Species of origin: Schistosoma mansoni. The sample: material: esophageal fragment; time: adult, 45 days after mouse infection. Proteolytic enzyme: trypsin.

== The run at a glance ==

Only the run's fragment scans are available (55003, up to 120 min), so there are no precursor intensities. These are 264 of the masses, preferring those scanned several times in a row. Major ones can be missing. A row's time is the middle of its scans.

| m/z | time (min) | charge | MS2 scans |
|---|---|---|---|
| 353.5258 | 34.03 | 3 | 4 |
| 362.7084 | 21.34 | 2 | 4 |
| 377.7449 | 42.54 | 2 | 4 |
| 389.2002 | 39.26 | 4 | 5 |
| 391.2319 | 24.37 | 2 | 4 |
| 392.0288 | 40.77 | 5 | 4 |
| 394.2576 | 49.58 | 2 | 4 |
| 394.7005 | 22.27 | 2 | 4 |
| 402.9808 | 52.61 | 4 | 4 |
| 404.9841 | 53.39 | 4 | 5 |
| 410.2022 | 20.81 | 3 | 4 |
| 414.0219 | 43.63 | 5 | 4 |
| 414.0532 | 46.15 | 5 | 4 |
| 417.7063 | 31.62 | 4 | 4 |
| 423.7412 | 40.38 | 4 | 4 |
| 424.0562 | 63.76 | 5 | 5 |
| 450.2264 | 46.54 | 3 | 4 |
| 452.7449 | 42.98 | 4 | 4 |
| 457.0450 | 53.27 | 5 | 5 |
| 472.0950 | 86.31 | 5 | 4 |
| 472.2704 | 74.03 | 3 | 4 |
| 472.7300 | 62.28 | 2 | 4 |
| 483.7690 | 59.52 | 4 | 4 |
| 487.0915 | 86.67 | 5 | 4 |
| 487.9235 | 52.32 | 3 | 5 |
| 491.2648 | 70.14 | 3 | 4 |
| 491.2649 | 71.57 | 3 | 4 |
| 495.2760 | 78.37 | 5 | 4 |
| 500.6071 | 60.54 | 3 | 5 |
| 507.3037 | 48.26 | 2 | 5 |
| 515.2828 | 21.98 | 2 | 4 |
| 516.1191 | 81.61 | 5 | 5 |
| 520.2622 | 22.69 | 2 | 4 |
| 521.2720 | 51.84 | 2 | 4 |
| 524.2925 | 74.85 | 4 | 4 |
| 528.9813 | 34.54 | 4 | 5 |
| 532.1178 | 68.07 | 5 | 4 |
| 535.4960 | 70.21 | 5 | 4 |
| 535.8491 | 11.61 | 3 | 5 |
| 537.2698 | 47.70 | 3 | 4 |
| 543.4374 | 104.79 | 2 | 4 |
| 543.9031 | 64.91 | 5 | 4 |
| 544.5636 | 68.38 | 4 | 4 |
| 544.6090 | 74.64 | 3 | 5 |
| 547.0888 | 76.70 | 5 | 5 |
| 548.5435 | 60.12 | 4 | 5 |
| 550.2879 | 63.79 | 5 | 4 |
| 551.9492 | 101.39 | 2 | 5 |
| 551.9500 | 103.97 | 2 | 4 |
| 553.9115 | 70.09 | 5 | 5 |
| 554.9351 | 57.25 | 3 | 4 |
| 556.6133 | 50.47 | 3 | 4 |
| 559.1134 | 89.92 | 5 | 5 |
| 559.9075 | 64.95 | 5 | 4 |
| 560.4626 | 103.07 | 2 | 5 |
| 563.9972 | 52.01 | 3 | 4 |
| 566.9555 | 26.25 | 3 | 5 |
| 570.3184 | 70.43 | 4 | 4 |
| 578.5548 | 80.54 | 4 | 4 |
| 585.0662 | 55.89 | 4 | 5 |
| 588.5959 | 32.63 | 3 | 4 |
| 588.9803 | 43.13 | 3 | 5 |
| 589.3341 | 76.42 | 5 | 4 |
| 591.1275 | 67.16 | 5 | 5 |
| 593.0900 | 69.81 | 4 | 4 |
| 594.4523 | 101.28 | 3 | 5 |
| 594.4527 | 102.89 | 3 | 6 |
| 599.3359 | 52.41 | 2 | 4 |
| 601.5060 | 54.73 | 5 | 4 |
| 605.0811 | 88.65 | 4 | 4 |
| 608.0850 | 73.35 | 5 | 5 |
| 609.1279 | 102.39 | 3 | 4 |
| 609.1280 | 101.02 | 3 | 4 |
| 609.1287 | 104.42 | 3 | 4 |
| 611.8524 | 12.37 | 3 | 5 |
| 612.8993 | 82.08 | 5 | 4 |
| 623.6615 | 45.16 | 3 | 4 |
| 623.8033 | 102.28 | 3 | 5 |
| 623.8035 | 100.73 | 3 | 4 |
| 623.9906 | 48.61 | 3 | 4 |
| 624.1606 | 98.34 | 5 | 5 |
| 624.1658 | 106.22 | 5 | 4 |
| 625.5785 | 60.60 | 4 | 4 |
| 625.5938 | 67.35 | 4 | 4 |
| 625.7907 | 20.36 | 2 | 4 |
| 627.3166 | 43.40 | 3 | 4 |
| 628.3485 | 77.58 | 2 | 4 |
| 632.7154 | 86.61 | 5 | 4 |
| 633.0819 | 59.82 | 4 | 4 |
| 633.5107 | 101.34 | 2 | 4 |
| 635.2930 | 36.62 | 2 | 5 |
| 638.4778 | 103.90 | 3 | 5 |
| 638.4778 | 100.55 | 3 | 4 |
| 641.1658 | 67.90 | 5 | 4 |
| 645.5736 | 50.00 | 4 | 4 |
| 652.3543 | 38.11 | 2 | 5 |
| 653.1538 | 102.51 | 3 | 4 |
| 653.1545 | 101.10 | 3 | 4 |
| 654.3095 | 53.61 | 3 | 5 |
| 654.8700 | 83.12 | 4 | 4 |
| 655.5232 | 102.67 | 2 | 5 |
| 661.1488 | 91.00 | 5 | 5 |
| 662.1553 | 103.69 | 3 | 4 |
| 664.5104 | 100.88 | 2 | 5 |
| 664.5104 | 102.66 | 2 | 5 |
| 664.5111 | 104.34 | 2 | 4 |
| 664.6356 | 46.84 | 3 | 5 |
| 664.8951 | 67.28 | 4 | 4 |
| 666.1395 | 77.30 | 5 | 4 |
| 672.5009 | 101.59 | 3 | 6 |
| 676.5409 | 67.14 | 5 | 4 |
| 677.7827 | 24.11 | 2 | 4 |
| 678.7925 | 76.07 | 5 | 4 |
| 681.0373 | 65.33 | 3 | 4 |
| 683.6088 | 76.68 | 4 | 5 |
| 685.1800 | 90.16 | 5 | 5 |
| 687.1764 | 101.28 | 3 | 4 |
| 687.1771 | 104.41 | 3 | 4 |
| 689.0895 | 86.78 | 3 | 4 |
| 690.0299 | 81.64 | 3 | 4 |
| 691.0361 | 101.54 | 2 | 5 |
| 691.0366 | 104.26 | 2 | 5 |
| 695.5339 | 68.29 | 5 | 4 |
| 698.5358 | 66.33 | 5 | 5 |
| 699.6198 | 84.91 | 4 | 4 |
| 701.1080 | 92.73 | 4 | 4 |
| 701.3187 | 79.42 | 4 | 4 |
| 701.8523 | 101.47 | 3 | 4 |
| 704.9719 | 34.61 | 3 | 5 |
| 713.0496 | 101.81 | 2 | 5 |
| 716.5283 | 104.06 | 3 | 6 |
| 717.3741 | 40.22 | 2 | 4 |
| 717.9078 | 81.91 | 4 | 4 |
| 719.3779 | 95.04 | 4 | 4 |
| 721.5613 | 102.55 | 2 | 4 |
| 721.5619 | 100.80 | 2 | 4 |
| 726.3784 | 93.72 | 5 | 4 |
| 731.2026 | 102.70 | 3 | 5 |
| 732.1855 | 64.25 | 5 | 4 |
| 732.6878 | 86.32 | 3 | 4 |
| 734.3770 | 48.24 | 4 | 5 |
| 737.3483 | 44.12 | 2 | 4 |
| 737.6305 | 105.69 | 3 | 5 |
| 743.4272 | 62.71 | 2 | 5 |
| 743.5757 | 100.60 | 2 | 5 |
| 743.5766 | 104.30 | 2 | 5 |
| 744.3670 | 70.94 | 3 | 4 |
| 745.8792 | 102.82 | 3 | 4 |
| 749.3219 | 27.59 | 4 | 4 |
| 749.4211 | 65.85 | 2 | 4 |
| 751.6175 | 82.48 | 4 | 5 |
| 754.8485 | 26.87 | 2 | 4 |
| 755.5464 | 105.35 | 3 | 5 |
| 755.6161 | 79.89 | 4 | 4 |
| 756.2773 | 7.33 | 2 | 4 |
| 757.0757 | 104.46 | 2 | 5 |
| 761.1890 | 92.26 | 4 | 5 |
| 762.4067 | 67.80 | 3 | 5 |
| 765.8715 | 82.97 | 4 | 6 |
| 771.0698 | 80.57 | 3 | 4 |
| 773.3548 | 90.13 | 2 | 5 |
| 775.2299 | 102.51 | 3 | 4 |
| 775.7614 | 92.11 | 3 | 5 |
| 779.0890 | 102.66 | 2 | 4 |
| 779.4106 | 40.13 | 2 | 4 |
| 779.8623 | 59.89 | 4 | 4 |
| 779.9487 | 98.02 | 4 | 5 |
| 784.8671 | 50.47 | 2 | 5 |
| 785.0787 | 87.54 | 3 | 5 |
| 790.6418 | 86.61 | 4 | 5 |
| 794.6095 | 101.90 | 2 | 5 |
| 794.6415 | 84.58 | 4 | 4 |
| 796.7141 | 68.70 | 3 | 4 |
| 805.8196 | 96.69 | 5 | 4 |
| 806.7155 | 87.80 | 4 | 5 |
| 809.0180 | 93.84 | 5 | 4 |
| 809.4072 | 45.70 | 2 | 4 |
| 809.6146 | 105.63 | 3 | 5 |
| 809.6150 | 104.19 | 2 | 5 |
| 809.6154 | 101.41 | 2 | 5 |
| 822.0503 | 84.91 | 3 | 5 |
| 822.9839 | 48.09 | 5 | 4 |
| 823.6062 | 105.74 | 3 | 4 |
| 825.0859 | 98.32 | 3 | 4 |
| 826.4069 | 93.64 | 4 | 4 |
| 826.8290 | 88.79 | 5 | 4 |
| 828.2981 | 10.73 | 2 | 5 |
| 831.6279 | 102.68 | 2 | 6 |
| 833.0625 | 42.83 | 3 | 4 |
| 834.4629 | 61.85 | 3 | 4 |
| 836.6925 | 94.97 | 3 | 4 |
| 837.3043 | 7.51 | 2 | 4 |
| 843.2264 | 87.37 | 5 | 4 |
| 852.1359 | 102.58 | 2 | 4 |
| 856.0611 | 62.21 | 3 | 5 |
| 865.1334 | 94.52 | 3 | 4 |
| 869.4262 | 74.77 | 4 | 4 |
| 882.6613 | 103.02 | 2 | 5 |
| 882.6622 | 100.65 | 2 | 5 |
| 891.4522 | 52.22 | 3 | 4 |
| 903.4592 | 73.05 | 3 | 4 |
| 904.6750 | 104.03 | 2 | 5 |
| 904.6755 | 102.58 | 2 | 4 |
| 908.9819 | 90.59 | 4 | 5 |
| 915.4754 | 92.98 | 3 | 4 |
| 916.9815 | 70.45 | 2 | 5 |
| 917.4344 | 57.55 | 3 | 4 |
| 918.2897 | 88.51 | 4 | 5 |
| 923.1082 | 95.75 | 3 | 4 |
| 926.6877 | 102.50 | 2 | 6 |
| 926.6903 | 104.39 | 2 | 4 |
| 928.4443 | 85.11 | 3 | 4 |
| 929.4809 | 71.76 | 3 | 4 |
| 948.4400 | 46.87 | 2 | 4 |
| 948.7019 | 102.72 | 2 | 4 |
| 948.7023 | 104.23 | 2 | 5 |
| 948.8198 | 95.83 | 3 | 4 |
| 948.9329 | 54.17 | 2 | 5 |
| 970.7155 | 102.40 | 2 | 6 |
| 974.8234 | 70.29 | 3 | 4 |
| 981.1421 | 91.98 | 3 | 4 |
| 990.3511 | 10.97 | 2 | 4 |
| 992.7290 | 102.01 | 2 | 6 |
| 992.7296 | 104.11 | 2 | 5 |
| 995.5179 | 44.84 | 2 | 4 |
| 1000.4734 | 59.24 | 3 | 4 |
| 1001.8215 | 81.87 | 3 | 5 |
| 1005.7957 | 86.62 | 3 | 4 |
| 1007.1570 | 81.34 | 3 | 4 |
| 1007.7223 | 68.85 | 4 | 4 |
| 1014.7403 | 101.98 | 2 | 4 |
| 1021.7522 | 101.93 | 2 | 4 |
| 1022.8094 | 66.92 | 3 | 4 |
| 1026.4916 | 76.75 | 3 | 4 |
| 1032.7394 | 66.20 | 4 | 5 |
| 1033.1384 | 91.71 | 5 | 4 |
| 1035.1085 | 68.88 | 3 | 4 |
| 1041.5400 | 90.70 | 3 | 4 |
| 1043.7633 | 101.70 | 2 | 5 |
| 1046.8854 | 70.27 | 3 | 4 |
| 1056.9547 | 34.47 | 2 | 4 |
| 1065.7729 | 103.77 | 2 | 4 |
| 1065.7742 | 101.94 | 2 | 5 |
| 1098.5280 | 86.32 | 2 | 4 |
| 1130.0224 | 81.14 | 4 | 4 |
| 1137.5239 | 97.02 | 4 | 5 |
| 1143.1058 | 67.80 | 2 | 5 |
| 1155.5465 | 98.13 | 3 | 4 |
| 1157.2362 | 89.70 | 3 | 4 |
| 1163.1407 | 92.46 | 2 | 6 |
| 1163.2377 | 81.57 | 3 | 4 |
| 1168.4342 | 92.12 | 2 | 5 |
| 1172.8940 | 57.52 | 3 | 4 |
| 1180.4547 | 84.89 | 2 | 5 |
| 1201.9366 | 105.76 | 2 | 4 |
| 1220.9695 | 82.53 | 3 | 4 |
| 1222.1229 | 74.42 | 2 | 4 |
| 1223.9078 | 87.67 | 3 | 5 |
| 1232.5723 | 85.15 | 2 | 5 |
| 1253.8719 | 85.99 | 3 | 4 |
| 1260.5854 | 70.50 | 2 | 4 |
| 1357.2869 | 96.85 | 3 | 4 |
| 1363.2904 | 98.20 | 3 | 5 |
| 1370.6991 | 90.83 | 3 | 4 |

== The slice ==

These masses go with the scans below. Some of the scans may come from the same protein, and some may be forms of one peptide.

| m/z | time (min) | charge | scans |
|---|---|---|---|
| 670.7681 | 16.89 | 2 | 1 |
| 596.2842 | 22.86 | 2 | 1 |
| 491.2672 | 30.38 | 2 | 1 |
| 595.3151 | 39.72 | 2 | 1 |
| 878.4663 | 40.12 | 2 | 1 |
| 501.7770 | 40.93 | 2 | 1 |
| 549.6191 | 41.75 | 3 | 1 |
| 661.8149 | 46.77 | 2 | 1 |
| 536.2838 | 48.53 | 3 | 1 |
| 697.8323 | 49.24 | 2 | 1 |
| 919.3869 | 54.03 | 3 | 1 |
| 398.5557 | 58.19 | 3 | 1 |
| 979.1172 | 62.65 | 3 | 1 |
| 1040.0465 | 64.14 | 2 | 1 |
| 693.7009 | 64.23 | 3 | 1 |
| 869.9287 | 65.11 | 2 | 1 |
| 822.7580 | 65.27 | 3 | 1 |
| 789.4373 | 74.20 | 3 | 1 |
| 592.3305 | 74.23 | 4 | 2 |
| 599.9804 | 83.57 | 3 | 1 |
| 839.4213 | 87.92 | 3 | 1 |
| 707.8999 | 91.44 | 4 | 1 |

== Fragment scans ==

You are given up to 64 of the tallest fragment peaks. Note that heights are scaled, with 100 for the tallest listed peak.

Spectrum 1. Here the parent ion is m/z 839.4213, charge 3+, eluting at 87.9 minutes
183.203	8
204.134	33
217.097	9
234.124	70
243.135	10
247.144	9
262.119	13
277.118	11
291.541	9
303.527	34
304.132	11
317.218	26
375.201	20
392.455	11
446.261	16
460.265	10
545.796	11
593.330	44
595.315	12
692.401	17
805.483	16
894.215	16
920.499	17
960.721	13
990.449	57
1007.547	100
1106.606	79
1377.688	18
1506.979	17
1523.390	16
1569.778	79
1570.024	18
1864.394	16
Best hit: NFLEKDNEFSSVVSDLVFELGK
Est. probability: 0.99
From: Protein FAM98B (A0A5K4FBT7)
Fragment ions: 204.134 [y2]; 234.124 [a2]; 243.135 [LE internal]; 247.144 [VF internal]; 262.119 [b2]; 277.118 [EF internal]; 317.218 [y3]; 375.201 [b3]; 446.261 [y4]; 593.330 [y5]; 692.401 [y6]; 805.483 [y7]; 920.499 [y8]; 990.449 [b8]; 1007.547 [y9]; 1106.606 [y10]

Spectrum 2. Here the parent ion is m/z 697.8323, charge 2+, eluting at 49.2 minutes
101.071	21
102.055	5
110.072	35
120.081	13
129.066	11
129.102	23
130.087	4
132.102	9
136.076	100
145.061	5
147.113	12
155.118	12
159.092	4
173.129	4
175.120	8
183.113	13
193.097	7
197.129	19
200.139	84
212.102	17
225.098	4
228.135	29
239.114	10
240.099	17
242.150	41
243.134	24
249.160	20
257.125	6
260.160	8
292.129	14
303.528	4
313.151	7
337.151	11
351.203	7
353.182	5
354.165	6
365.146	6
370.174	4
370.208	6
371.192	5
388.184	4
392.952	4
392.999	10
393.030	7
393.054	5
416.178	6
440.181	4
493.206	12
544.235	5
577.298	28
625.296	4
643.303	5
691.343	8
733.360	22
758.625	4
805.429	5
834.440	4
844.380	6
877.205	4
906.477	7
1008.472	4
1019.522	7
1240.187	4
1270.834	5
Best hit: NISGN[+0.9840]GVSGGYQQI
Est. probability: 0.85
From: Lysosome-associated membrane glycoprotein 5 (G4VSF3)
Fragment ions: 101.071 [immonium Q]; 132.102 [y1]; 136.076 [immonium Y]; 200.139 [a2]; 228.135 [b2]; 242.150 [y2-H2O]; 243.134 [y2-NH3]; 260.160 [y2]; 365.146 [SGGY internal]; 370.208 [y3-H2O]; 371.192 [y3-NH3]; 544.235 [b6]; 625.296 [b7-H2O]; 643.303 [b7]; 844.380 [b10]

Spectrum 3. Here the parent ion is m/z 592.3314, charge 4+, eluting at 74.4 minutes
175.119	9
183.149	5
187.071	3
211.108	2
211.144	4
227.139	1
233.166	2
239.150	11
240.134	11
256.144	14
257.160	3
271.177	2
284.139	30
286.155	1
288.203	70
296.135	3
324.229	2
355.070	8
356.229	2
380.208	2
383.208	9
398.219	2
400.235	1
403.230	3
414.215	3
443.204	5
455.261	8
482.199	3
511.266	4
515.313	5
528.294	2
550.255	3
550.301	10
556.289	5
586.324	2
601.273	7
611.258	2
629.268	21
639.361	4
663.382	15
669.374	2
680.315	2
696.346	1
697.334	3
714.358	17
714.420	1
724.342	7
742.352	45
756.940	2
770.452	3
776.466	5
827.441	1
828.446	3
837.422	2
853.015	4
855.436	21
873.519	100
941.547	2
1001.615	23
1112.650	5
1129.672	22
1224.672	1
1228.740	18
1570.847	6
Best hit: GEGTHFIIPWVQKPIIFDIR
Est. probability: 0.99
From: Prohibitin (A0A5K4FC32)
Fragment ions: 175.119 [y1]; 183.149 [IP-CO internal]; 187.071 [b2]; 211.144 [IP internal]; 256.144 [PW-CO internal]; 257.160 [QK internal]; 271.177 [y2-NH3]; 284.139 [PW internal]; 286.155 [WV internal]; 288.203 [y2]; 296.135 [GTH internal]; 324.229 [IIP internal]; 356.229 [VQK internal]; 383.208 [PWV internal]; 398.219 [HFI internal]; 403.230 [y3]; 414.215 [WVQ internal]; 443.204 [GTHF internal]; 482.199 [b5]; 511.266 [PWVQ internal]; 550.301 [y4]; 586.324 [PIIFD internal]; 601.273 [a6]; 611.258 [b6-H2O]; 629.268 [b6]; 639.361 [PWVQK internal]; 663.382 [y5]; 714.358 [a7]; 724.342 [b7-H2O]; 742.352 [b7]; 776.466 [y6]; 827.441 [a8]; 837.422 [b8-H2O]; 855.436 [b8]; 873.519 [y7]; 1001.615 [y8]; 1112.650 [y9-NH3]; 1129.672 [y9]; 1228.740 [y10]

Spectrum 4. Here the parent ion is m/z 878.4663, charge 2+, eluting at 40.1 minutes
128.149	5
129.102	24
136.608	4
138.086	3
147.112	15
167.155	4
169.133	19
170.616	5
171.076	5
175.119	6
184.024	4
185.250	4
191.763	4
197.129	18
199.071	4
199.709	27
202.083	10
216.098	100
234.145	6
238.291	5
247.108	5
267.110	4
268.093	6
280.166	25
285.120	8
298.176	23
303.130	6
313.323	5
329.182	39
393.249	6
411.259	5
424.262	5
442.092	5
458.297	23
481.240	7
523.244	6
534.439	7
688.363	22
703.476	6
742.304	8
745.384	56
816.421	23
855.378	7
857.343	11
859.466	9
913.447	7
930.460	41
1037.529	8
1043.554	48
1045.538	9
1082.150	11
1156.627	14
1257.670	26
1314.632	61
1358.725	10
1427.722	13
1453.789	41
Best hit: NSTPVTIINAGPQQTSK
Est. probability: 0.99
From: PDZ domain-containing protein (A0A3Q0KNR9)
Fragment ions: 129.102 [y1-H2O]; 147.112 [y1]; 202.083 [b2]; 234.145 [y2]; 280.166 [TPV-H2O internal]; 285.120 [b3-H2O]; 298.176 [TPV internal]; 303.130 [b3]; 411.259 [PVTI internal]; 481.240 [b5-H2O]; 688.363 [y6]; 745.384 [y7]; 816.421 [y8]; 913.447 [y9-NH3]; 930.460 [y9]; 1043.554 [y10]; 1156.627 [y11]; 1257.670 [y12]; 1453.789 [y14]

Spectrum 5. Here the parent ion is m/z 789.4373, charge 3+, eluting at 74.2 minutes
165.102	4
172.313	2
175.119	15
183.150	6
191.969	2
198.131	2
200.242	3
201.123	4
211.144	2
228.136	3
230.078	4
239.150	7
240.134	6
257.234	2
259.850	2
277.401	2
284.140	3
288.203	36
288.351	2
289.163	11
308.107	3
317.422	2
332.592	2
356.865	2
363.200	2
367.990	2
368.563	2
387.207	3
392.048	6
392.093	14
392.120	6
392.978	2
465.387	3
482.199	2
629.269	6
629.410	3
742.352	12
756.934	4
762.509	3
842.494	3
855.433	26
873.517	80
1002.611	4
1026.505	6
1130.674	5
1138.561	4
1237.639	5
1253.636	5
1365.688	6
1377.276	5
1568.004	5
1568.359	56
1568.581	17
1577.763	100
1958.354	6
The same neutral mass as scan 3, in a different charge state and at about the same time. Shared peaks include scan 3's b5, b6, b7, b8, y1, y2 and y7.
Best hit: GEGTHFIIPWVQKPIIFDIR
Est. probability: 0.99
From: Prohibitin (A0A5K4FC32)
Fragment ions: 175.119 [y1]; 288.203 [y2]; 482.199 [b5]; 629.269 [b6]; 742.352 [b7]; 855.433 [b8]; 873.517 [y7]; 1138.561 [b10]; 1237.639 [b11]; 1365.688 [b12]

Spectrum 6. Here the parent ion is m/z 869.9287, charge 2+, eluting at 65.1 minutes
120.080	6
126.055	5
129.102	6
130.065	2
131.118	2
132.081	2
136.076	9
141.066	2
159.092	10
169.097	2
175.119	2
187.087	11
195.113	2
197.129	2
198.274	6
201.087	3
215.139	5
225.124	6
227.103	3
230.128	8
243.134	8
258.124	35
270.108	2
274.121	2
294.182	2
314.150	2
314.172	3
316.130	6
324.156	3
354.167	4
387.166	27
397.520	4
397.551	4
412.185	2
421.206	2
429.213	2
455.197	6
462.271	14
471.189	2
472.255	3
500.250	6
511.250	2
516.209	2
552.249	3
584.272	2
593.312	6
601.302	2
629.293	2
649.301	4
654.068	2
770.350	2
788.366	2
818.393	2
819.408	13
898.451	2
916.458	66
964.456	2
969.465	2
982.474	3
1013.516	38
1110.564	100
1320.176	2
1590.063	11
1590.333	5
Best hit: AWELEPPPPEMPAFK
Est. probability: 0.99
From: Protein FAM98B (A0A5K4FBT7)
Fragment ions: 120.080 [immonium F]; 129.102 [y1-H2O]; 159.092 [immonium W]; 169.097 [PA internal]; 195.113 [PP internal]; 215.139 [EL-CO internal]; 225.124 [EL-H2O internal]; 227.103 [EP internal]; 230.128 [a2]; 243.134 [EL internal]; 258.124 [b2]; 294.182 [y2]; 316.130 [WE internal]; 324.156 [EPP internal]; 387.166 [b3]; 421.206 [EPPP internal]; 429.213 [WEL internal]; 455.197 [PPEM internal]; 462.271 [y4]; 472.255 [a4]; 500.250 [b4]; 552.249 [PPPEM internal]; 593.312 [y5]; 601.302 [a5]; 629.293 [b5]; 649.301 [PPPPEM internal]; 819.408 [y7]; 898.451 [y8-H2O]; 916.458 [y8]; 1013.516 [y9]; 1110.564 [y10]

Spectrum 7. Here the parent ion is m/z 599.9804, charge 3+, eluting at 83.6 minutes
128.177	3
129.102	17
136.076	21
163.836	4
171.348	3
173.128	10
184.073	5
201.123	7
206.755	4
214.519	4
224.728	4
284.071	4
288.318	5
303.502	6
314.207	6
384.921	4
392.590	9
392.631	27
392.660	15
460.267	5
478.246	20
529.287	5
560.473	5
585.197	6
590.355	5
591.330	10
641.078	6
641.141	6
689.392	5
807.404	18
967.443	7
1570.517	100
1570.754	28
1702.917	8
Best hit: SLLLQYLC[+57.0215]SEIMATR
Est. probability: 0.90
From: Protein FAM98B (A0A5K4FBT7)
Fragment ions: 136.076 [immonium Y]; 173.128 [a2]; 201.123 [b2]; 314.207 [b3]; 478.246 [y4]; 591.330 [y5]; 807.404 [y7]; 967.443 [y8]

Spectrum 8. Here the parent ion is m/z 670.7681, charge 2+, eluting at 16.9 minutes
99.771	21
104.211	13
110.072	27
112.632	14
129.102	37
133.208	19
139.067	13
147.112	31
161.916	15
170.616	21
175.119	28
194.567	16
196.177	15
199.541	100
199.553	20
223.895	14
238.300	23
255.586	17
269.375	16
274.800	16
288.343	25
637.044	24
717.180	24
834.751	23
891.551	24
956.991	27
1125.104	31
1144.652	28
Best hit: not identified

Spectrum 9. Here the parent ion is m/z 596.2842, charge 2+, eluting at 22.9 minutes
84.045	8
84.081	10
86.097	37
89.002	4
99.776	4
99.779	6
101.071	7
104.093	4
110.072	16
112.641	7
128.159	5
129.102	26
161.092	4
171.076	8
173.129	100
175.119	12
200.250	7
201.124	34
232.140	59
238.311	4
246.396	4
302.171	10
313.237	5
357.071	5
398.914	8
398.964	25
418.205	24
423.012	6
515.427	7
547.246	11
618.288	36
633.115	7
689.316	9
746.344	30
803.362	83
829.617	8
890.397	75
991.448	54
Best hit: SLTSGGAAEADGR
Est. probability: 0.99
From: PDZ domain-containing protein (A0A3Q0KNR9)
Fragment ions: 84.045 [immonium E-H2O]; 86.097 [immonium L/I]; 173.129 [a2]; 175.119 [y1]; 201.124 [b2]; 232.140 [y2]; 302.171 [b3]; 418.205 [y4]; 547.246 [y5]; 618.288 [y6]; 689.316 [y7]; 746.344 [y8]; 803.362 [y9]; 890.397 [y10]; 991.448 [y11]

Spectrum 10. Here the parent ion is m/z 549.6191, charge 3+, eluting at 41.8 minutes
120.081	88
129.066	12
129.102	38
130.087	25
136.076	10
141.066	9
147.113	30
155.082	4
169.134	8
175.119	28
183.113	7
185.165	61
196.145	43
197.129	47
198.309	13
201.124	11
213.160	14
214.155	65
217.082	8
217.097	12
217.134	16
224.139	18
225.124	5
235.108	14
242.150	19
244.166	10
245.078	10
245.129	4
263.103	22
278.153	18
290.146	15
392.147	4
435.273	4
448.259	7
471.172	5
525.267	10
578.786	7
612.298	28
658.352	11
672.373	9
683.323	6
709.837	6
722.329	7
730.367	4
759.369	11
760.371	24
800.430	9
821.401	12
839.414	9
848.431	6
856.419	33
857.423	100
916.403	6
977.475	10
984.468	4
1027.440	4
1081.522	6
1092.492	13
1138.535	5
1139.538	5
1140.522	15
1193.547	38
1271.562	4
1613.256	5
Best hit: VIQLTDEERDGIMK
Est. probability: 0.99
From: Putative cytoplasmic dynein intermediate chain 2, (Dhic-2) (G4VPU8)
Fragment ions: 129.102 [y1-H2O]; 130.087 [y1-NH3]; 147.113 [y1]; 185.165 [a2]; 213.160 [b2]; 278.153 [y2]; 448.259 [y4]; 848.431 [y7]; 977.475 [y8]; 1092.492 [y9]; 1193.547 [y10]

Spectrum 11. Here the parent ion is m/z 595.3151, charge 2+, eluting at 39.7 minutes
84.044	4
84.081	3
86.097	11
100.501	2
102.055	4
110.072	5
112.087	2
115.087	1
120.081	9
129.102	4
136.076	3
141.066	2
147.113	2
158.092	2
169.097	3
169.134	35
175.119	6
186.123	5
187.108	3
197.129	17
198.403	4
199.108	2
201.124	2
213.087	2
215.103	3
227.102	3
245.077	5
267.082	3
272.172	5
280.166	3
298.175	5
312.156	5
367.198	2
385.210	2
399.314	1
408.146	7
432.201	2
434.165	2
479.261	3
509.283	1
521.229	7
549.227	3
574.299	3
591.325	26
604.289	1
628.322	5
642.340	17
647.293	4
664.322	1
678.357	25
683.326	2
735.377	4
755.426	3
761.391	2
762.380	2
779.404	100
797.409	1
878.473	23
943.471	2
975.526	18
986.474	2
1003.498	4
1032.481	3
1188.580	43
Best hit: VDPVTSPATFR
Est. probability: 0.99
From: Lysosome-associated membrane glycoprotein 5 (G4VSF3)
Fragment ions: 112.087 [immonium R-NH3]; 120.081 [immonium F]; 158.092 [y1-NH3]; 169.097 [PA internal]; 169.134 [PV-CO internal]; 175.119 [y1]; 187.108 [a2]; 197.129 [PV internal]; 201.124 [VT internal]; 213.087 [DP internal]; 215.103 [b2]; 280.166 [PVT-H2O internal]; 298.175 [PVT internal]; 312.156 [b3]; 385.210 [PVTS internal]; 479.261 [y9-H2O++]; 574.299 [y5-NH3]; 591.325 [y5]; 678.357 [y6]; 761.391 [y7-H2O]; 762.380 [y7-NH3]; 779.404 [y7]; 878.473 [y8]; 975.526 [y9]

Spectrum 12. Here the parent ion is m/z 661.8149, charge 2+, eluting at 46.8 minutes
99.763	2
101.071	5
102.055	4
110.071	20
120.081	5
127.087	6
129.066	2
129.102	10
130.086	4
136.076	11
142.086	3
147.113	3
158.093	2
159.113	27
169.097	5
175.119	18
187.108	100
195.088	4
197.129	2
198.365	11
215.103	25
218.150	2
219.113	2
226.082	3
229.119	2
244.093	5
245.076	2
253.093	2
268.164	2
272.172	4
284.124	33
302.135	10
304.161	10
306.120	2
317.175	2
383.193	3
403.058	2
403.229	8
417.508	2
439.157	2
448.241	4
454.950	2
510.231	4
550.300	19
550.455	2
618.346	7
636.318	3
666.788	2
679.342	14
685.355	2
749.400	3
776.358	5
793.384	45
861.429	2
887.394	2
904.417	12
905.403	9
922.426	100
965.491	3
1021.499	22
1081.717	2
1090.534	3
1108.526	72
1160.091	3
Best hit: DVSVENEFVER
Est. probability: 0.99
From: Sortingnexin-related (A0A5K4EDT8)
Fragment ions: 102.055 [immonium E]; 120.081 [immonium F]; 158.093 [y1-NH3]; 175.119 [y1]; 187.108 [a2]; 215.103 [b2]; 226.082 [EN-H2O internal]; 229.119 [VE internal]; 244.093 [EN internal]; 284.124 [b3-H2O]; 302.135 [b3]; 304.161 [y2]; 383.193 [b4-H2O]; 403.229 [y3]; 550.300 [y4]; 679.342 [y5]; 776.358 [y6-NH3]; 793.384 [y6]; 904.417 [y7-H2O]; 905.403 [y7-NH3]; 922.426 [y7]; 1021.499 [y8]; 1108.526 [y9]

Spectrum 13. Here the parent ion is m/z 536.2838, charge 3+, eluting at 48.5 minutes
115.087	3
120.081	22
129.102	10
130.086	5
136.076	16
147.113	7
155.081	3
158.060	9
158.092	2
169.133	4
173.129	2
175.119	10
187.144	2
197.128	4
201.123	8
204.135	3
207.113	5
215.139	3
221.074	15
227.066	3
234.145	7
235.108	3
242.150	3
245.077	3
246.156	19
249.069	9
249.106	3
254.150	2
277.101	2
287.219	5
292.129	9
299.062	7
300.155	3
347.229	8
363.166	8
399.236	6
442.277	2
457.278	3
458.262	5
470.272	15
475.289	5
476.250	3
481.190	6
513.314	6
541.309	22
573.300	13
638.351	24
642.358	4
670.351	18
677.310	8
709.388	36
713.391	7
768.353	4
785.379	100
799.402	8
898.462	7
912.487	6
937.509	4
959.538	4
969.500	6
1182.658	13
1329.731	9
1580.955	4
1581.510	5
Best hit: RIEAAEDIAYQLSK
Est. probability: 0.99
From: Prohibitin (A0A5K4FC32)
Fragment ions: 129.102 [y1-H2O]; 130.086 [y1-NH3]; 136.076 [immonium Y]; 147.113 [y1]; 173.129 [LS-CO internal]; 201.123 [LS internal]; 207.113 [AY-CO internal]; 227.066 [ED-H2O internal]; 234.145 [y2]; 235.108 [AY internal]; 242.150 [QL internal]; 245.077 [ED internal]; 292.129 [YQ internal]; 300.155 [DIA internal]; 347.229 [y3]; 363.166 [AYQ internal]; 399.236 [b3]; 442.277 [a4]; 457.278 [y4-H2O]; 458.262 [y4-NH3]; 470.272 [b4]; 475.289 [y4]; 476.250 [b9-H2O++]; 513.314 [a5]; 541.309 [b5]; 638.351 [y5]; 642.358 [a6]; 670.351 [b6]; 709.388 [y6]; 768.353 [b7-NH3]; 785.379 [b7]; 898.462 [b8]; 969.500 [b9]

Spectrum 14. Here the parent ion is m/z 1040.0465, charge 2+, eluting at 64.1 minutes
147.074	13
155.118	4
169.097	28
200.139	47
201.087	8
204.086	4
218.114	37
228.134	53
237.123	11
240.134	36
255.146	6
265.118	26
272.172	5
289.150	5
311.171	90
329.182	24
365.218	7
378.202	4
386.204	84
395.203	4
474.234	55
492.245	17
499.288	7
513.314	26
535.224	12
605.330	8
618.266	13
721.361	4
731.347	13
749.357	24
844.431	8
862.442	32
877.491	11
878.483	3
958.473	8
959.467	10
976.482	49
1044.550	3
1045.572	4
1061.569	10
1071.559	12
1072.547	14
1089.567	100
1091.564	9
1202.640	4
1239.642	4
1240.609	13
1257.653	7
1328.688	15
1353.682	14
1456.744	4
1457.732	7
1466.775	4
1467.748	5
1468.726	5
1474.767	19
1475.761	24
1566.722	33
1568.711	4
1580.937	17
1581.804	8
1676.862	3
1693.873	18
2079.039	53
Best hit: NITYIPDGQHTLLNLPAAQ
Est. probability: 0.99
From: Prohibitin (A0A5K4FC32)
Fragment ions: 147.074 [y1]; 169.097 [PA internal]; 200.139 [a2]; 201.087 [y2-NH3]; 218.114 [y2]; 228.134 [b2]; 237.123 [TY-CO internal]; 240.134 [PAA internal]; 265.118 [TY internal]; 289.150 [y3]; 311.171 [b3-H2O]; 329.182 [b3]; 378.202 [ITY internal]; 386.204 [y4]; 474.234 [b4-H2O]; 492.245 [b4]; 499.288 [y5]; 535.224 [PDGQH internal]; 605.330 [b5]; 1353.682 [b12]; 1456.744 [y14-H2O]; 1457.732 [y14-NH3]; 1466.775 [b13]; 1474.767 [y14]; 1475.761 [y14 iso1]; 1676.862 [b15-NH3]

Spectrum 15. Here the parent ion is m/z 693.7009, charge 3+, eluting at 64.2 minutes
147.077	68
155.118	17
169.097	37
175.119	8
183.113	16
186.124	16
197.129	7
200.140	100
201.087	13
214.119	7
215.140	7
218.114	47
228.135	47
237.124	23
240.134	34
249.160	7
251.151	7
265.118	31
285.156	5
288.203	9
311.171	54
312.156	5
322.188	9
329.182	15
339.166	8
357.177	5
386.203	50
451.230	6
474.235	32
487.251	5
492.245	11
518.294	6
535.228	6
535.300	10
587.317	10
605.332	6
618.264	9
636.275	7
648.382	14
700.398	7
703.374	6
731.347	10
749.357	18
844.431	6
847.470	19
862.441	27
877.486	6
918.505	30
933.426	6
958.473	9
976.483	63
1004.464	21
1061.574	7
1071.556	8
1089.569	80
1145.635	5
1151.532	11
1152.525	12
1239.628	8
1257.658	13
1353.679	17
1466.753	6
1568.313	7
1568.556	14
Same neutral mass as scan 14, in a different charge state and at about the same time. Shared peaks include that scan's b3, b4, b5, b12, b13, y1, y2 and y4.
Best hit: NITYIPDGQHTLLNLPAAQ
Est. probability: 0.99
From: Prohibitin (A0A5K4FC32)
Fragment ions: 147.077 [y1]; 169.097 [PA internal]; 197.129 [IT-H2O internal]; 200.140 [a2]; 201.087 [y2-NH3]; 215.140 [IT internal]; 218.114 [y2]; 228.135 [b2]; 237.124 [TY-CO internal]; 240.134 [PAA internal]; 265.118 [TY internal]; 311.171 [b3-H2O]; 312.156 [b3-NH3]; 329.182 [b3]; 386.203 [y4]; 474.235 [b4-H2O]; 492.245 [b4]; 535.228 [PDGQH internal]; 587.317 [b5-H2O]; 605.332 [b5]; 636.275 [PDGQHT internal]; 1353.679 [b12]; 1466.753 [b13]
Another precursor seems to contribute: NVAIHLPVDFVTADKFADDANTEIR, charge 4, m/z 693.61; its peaks: 175.119 [y1]; 214.119 [b2]; 285.156 [b3]; 288.203 [y2]; 518.294 [y4]; 535.300 [b5]; 648.382 [b6]; 703.374 [y6]; 933.426 [y8]; 1004.464 [y9]; 1151.532 [y10]

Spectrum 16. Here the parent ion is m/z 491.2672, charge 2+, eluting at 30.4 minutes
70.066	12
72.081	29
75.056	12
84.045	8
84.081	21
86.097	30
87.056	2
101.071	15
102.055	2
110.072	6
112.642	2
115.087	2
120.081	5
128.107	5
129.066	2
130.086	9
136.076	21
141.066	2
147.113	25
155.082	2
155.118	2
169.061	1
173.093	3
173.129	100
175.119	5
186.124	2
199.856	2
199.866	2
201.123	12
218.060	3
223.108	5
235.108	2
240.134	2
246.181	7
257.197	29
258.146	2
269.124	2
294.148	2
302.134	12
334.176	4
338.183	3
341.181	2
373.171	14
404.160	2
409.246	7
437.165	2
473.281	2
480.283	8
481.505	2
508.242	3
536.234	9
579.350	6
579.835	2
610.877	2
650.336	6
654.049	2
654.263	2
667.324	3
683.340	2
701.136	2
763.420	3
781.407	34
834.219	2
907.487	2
Best hit: TVSDVAYVK
Est. probability: 0.99
From: Sortingnexin-related (A0A5K4EDT8)
Fragment ions: 72.081 [immonium V]; 84.081 [immonium K-NH3]; 130.086 [y1-NH3]; 136.076 [immonium Y]; 147.113 [y1]; 173.129 [a2]; 201.123 [b2]; 235.108 [AY internal]; 246.181 [y2]; 302.134 [VSD internal]; 334.176 [VAY internal]; 373.171 [SDVA internal]; 409.246 [y3]; 480.283 [y4]; 579.350 [y5]; 781.407 [y7]

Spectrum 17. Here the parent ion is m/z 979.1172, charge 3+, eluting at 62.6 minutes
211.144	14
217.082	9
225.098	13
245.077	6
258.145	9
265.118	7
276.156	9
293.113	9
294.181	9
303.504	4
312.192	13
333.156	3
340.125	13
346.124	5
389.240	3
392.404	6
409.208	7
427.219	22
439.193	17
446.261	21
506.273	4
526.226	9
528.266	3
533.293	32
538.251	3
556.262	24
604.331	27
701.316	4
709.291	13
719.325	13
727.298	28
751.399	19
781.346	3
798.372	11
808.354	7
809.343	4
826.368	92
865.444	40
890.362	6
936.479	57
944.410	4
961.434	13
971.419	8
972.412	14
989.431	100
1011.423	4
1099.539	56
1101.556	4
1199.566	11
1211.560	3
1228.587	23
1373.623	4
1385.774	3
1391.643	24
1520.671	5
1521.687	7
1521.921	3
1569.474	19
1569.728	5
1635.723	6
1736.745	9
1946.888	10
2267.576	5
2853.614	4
Best hit: SHDVSSNVYPLTDEYEYANFASGLEK
Est. probability: 0.99
From: Protein FAM98B (A0A5K4FBT7)
Fragment ions: 211.144 [PL internal]; 217.082 [TD internal]; 225.098 [b2]; 245.077 [DE internal]; 258.145 [y2-H2O]; 265.118 [EY-CO internal]; 276.156 [y2]; 293.113 [EY internal]; 294.181 [PLT-H2O internal]; 312.192 [PLT internal]; 333.156 [ANF internal]; 340.125 [b3]; 346.124 [TDE internal]; 389.240 [y3]; 427.219 [PLTD internal]; 439.193 [b4]; 446.261 [y4]; 526.226 [b5]; 533.293 [y5]; 556.262 [PLTDE internal]; 604.331 [y6]; 709.291 [b7-H2O]; 719.325 [PLTDEY internal]; 727.298 [b7]; 751.399 [y7]; 798.372 [a8]; 808.354 [b8-H2O]; 809.343 [b8-NH3]; 826.368 [b8]; 865.444 [y8]; 936.479 [y9]; 961.434 [a9]; 971.419 [b9-H2O]; 972.412 [b9-NH3]; 989.431 [b9]; 1099.539 [y10]; 1199.566 [b11]; 1211.560 [y11-NH3]; 1228.587 [y11]; 1373.623 [y12-H2O]; 1391.643 [y12]; 1635.723 [y14]; 1736.745 [y15]; 1946.888 [y17]

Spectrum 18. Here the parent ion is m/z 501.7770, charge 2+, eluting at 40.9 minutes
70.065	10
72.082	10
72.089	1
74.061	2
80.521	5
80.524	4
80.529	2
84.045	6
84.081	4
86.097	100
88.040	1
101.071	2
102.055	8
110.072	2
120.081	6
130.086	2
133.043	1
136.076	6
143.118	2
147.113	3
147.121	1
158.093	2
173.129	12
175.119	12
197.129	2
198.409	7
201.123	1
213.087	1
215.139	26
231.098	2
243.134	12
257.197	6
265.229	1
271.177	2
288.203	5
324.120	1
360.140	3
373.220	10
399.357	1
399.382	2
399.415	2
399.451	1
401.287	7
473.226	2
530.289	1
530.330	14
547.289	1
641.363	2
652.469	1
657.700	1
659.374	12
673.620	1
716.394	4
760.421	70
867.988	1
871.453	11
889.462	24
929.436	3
Best hit: IETEELLR
Est. probability: 0.99
From: Putative cytoplasmic dynein intermediate chain 2, (Dhic-2) (G4VPU8)
Fragment ions: 74.061 [immonium T]; 84.045 [immonium E-H2O]; 86.097 [immonium L/I]; 102.055 [immonium E]; 158.093 [y1-NH3]; 175.119 [y1]; 213.087 [ET-H2O internal]; 215.139 [a2]; 231.098 [ET internal]; 243.134 [b2]; 271.177 [y2-NH3]; 288.203 [y2]; 360.140 [ETE internal]; 401.287 [y3]; 473.226 [b4]; 530.330 [y4]; 641.363 [y5-H2O]; 659.374 [y5]; 760.421 [y6]; 871.453 [y7-H2O]; 889.462 [y7]

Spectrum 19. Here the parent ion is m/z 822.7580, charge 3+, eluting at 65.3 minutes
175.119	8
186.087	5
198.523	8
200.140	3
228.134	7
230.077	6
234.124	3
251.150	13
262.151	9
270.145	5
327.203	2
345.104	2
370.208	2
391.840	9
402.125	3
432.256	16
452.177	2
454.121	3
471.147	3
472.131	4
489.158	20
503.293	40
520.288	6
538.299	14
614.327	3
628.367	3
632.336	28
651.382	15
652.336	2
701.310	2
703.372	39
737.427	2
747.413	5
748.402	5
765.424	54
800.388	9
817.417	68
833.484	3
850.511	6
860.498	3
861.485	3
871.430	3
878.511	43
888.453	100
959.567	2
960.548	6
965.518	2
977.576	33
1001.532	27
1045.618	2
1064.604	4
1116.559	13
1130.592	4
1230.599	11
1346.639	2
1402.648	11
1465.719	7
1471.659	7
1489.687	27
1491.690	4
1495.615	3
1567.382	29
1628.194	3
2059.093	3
Best hit: LHSSLLNLVSGDNDLANAEAGLSR
Est. probability: 0.99
From: Sortingnexin-related (A0A5K4EDT8)
Fragment ions: 175.119 [y1]; 186.087 [AN internal]; 200.140 [LN-CO internal]; 228.134 [LN internal]; 230.077 [DN internal]; 251.150 [b2]; 262.151 [y2]; 327.203 [NLV internal]; 345.104 [DND internal]; 370.208 [LANA internal]; 402.125 [GDND internal]; 432.256 [y4]; 503.293 [y5]; 520.288 [b5-H2O]; 538.299 [b5]; 614.327 [y6-H2O]; 632.336 [y6]; 651.382 [b6]; 703.372 [y7]; 737.427 [a7]; 747.413 [b7-H2O]; 748.402 [b7-NH3]; 765.424 [b7]; 800.388 [y8-NH3]; 817.417 [y8]; 850.511 [a8]; 860.498 [b8-H2O]; 861.485 [b8-NH3]; 871.430 [y9-NH3]; 878.511 [b8]; 888.453 [y9]; 959.567 [b9-H2O]; 960.548 [b9-NH3]; 977.576 [b9]; 1001.532 [y10]; 1064.604 [b10]; 1116.559 [y11]; 1230.599 [y12]; 1402.648 [y14]; 1465.719 [b14]; 1489.687 [y15]

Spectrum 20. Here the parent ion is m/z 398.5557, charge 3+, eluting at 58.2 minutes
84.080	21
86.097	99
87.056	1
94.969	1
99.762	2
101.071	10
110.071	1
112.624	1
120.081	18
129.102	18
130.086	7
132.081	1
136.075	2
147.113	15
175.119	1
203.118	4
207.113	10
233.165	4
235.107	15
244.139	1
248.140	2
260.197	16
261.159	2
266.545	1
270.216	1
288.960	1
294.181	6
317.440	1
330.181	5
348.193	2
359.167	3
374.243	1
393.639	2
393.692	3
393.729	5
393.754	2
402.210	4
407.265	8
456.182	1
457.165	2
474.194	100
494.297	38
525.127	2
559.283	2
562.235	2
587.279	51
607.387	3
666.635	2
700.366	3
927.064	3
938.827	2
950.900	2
Best hit: SRDDLLSFLK
Est. probability: 0.99
From: Protein FAM98B (A0A5K4FBT7)
Fragment ions: 84.080 [immonium K-NH3]; 86.097 [immonium L/I]; 120.081 [immonium F]; 129.102 [y1-H2O]; 130.086 [y1-NH3]; 147.113 [y1]; 207.113 [SF-CO internal]; 233.165 [FL-CO internal]; 235.107 [SF internal]; 244.139 [b2]; 260.197 [y2]; 261.159 [FL internal]; 330.181 [LSF-H2O internal]; 348.193 [LSF internal]; 359.167 [b3]; 407.265 [y3]; 456.182 [b4-H2O]; 457.165 [b4-NH3]; 474.194 [b4]; 494.297 [y4]; 559.283 [a5]; 587.279 [b5]; 607.387 [y5]; 700.366 [b6]

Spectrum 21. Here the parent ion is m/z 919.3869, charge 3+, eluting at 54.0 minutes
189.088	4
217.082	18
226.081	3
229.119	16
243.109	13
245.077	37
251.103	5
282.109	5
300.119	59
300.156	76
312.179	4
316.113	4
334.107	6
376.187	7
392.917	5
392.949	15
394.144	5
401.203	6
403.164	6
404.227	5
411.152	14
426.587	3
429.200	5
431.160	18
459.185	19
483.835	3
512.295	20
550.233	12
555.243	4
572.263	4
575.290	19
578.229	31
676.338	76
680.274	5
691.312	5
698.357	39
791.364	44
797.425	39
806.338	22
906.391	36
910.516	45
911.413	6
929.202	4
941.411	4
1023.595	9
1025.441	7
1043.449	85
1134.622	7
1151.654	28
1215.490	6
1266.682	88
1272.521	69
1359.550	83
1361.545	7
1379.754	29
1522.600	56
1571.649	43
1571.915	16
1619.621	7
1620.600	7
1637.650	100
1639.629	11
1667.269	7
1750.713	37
Best hit: ALDEPSDMFIDYSGGDHDDTGNTQR
Est. probability: 0.99
From: Putative cytoplasmic dynein intermediate chain 2, (Dhic-2) (G4VPU8)
Fragment ions: 189.088 [DT-CO internal]; 217.082 [DT internal]; 229.119 [LD internal]; 245.077 [DE internal]; 251.103 [YS internal]; 282.109 [PSD-H2O internal]; 300.119 [PSD internal]; 300.156 [b3]; 334.107 [SDM internal]; 376.187 [FID internal]; 394.144 [DMF internal]; 401.203 [a4]; 404.227 [y3]; 429.200 [b4]; 431.160 [PSDM internal]; 575.290 [y5]; 578.229 [PSDMF internal]; 676.338 [y6]; 680.274 [y13++]; 691.312 [PSDMFI internal]; 791.364 [y7]; 906.391 [y8]; 1025.441 [y9-H2O]; 1043.449 [y9]; 1215.490 [y11]; 1272.521 [y12]; 1359.550 [y13]; 1522.600 [y14]; 1619.621 [y15-H2O]; 1620.600 [y15-NH3]; 1637.650 [y15]; 1750.713 [y16]

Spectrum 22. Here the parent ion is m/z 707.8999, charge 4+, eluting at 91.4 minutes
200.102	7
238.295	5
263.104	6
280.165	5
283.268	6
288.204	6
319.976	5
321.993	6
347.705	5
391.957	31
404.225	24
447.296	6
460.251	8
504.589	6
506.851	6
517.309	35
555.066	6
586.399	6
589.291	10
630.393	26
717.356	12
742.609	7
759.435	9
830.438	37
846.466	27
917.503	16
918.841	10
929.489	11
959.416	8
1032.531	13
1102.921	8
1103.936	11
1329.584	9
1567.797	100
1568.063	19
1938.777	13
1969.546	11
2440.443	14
Best hit: VLPSITTEVLKAVVAQFDASELITQR
Est. probability: 0.90
From: Prohibitin (A0A5K4FC32)
Fragment ions: 404.225 [y3]; 517.309 [y4]; 630.393 [y5]; 759.435 [y6]; 846.466 [y7]; 917.503 [y8]; 1032.531 [y9]

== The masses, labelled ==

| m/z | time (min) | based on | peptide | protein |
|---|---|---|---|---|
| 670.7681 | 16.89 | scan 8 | unknown | - |
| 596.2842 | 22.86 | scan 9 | SLTSGGAAEADGR | PDZ domain-containing protein (A0A3Q0KNR9) |
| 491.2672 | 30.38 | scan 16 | TVSDVAYVK | Sortingnexin-related (A0A5K4EDT8) |
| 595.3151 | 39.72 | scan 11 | VDPVTSPATFR | Lysosome-associated membrane glycoprotein 5 (G4VSF3) |
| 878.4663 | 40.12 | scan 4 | NSTPVTIINAGPQQTSK | PDZ domain-containing protein (A0A3Q0KNR9) |
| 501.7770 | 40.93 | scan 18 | IETEELLR | Putative cytoplasmic dynein intermediate chain 2, (Dhic-2) (G4VPU8) |
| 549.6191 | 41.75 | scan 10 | VIQLTDEERDGIMK | Putative cytoplasmic dynein intermediate chain 2, (Dhic-2) (G4VPU8) |
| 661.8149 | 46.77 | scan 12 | DVSVENEFVER | Sortingnexin-related (A0A5K4EDT8) |
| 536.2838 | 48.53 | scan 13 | RIEAAEDIAYQLSK | Prohibitin (A0A5K4FC32) |
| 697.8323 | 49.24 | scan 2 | NISGN[+0.9840]GVSGGYQQI | Lysosome-associated membrane glycoprotein 5 (G4VSF3) |
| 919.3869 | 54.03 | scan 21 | ALDEPSDMFIDYSGGDHDDTGNTQR | Putative cytoplasmic dynein intermediate chain 2, (Dhic-2) (G4VPU8) |
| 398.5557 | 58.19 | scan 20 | SRDDLLSFLK | Protein FAM98B (A0A5K4FBT7) |
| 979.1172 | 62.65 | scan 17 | SHDVSSNVYPLTDEYEYANFASGLEK | Protein FAM98B (A0A5K4FBT7) |
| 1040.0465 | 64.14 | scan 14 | NITYIPDGQHTLLNLPAAQ | Prohibitin (A0A5K4FC32) |
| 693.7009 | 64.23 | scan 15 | NITYIPDGQHTLLNLPAAQ | Prohibitin (A0A5K4FC32) |
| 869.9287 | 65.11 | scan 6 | AWELEPPPPEMPAFK | Protein FAM98B (A0A5K4FBT7) |
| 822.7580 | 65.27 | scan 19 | LHSSLLNLVSGDNDLANAEAGLSR | Sortingnexin-related (A0A5K4EDT8) |
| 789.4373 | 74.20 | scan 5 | GEGTHFIIPWVQKPIIFDIR | Prohibitin (A0A5K4FC32) |
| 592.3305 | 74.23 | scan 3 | GEGTHFIIPWVQKPIIFDIR | Prohibitin (A0A5K4FC32) |
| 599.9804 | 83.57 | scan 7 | SLLLQYLC[+57.0215]SEIMATR | Protein FAM98B (A0A5K4FBT7) |
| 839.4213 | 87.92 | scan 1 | NFLEKDNEFSSVVSDLVFELGK | Protein FAM98B (A0A5K4FBT7) |
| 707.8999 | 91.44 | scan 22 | VLPSITTEVLKAVVAQFDASELITQR | Prohibitin (A0A5K4FC32) |

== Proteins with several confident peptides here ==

- Scans 1, 6, 7, 17 and 20: 5 peptides of Protein FAM98B (A0A5K4FBT7). These scans cover residues 5-14, 24-71, 99-113 and 339-353 of its 500 residues.
- Scans 2 and 11: 2 peptides of Lysosome-associated membrane glycoprotein 5 (G4VSF3). These scans cover residues 21-31 and 230-243 of its 243 residues.
- Scans 3, 5, 13, 14, 15 and 22: 4 peptides of Prohibitin (A0A5K4FC32). These scans cover residues 51-70, 118-143, 240-253 and 256-274 of its 274 residues.
- Scans 4 and 9: 2 peptides of PDZ domain-containing protein (A0A3Q0KNR9). These scans cover residues 202-218 and 563-575 of its 1180 residues.
- Scans 10, 18 and 21: 3 peptides of Putative cytoplasmic dynein intermediate chain 2, (Dhic-2) (G4VPU8). These scans cover residues 54-61, 216-229 and 247-271 of its 659 residues.
- Scans 12, 16 and 19: 3 peptides of Sortingnexin-related (A0A5K4EDT8). These scans cover residues 55-63, 137-147 and 242-265 of its 440 residues.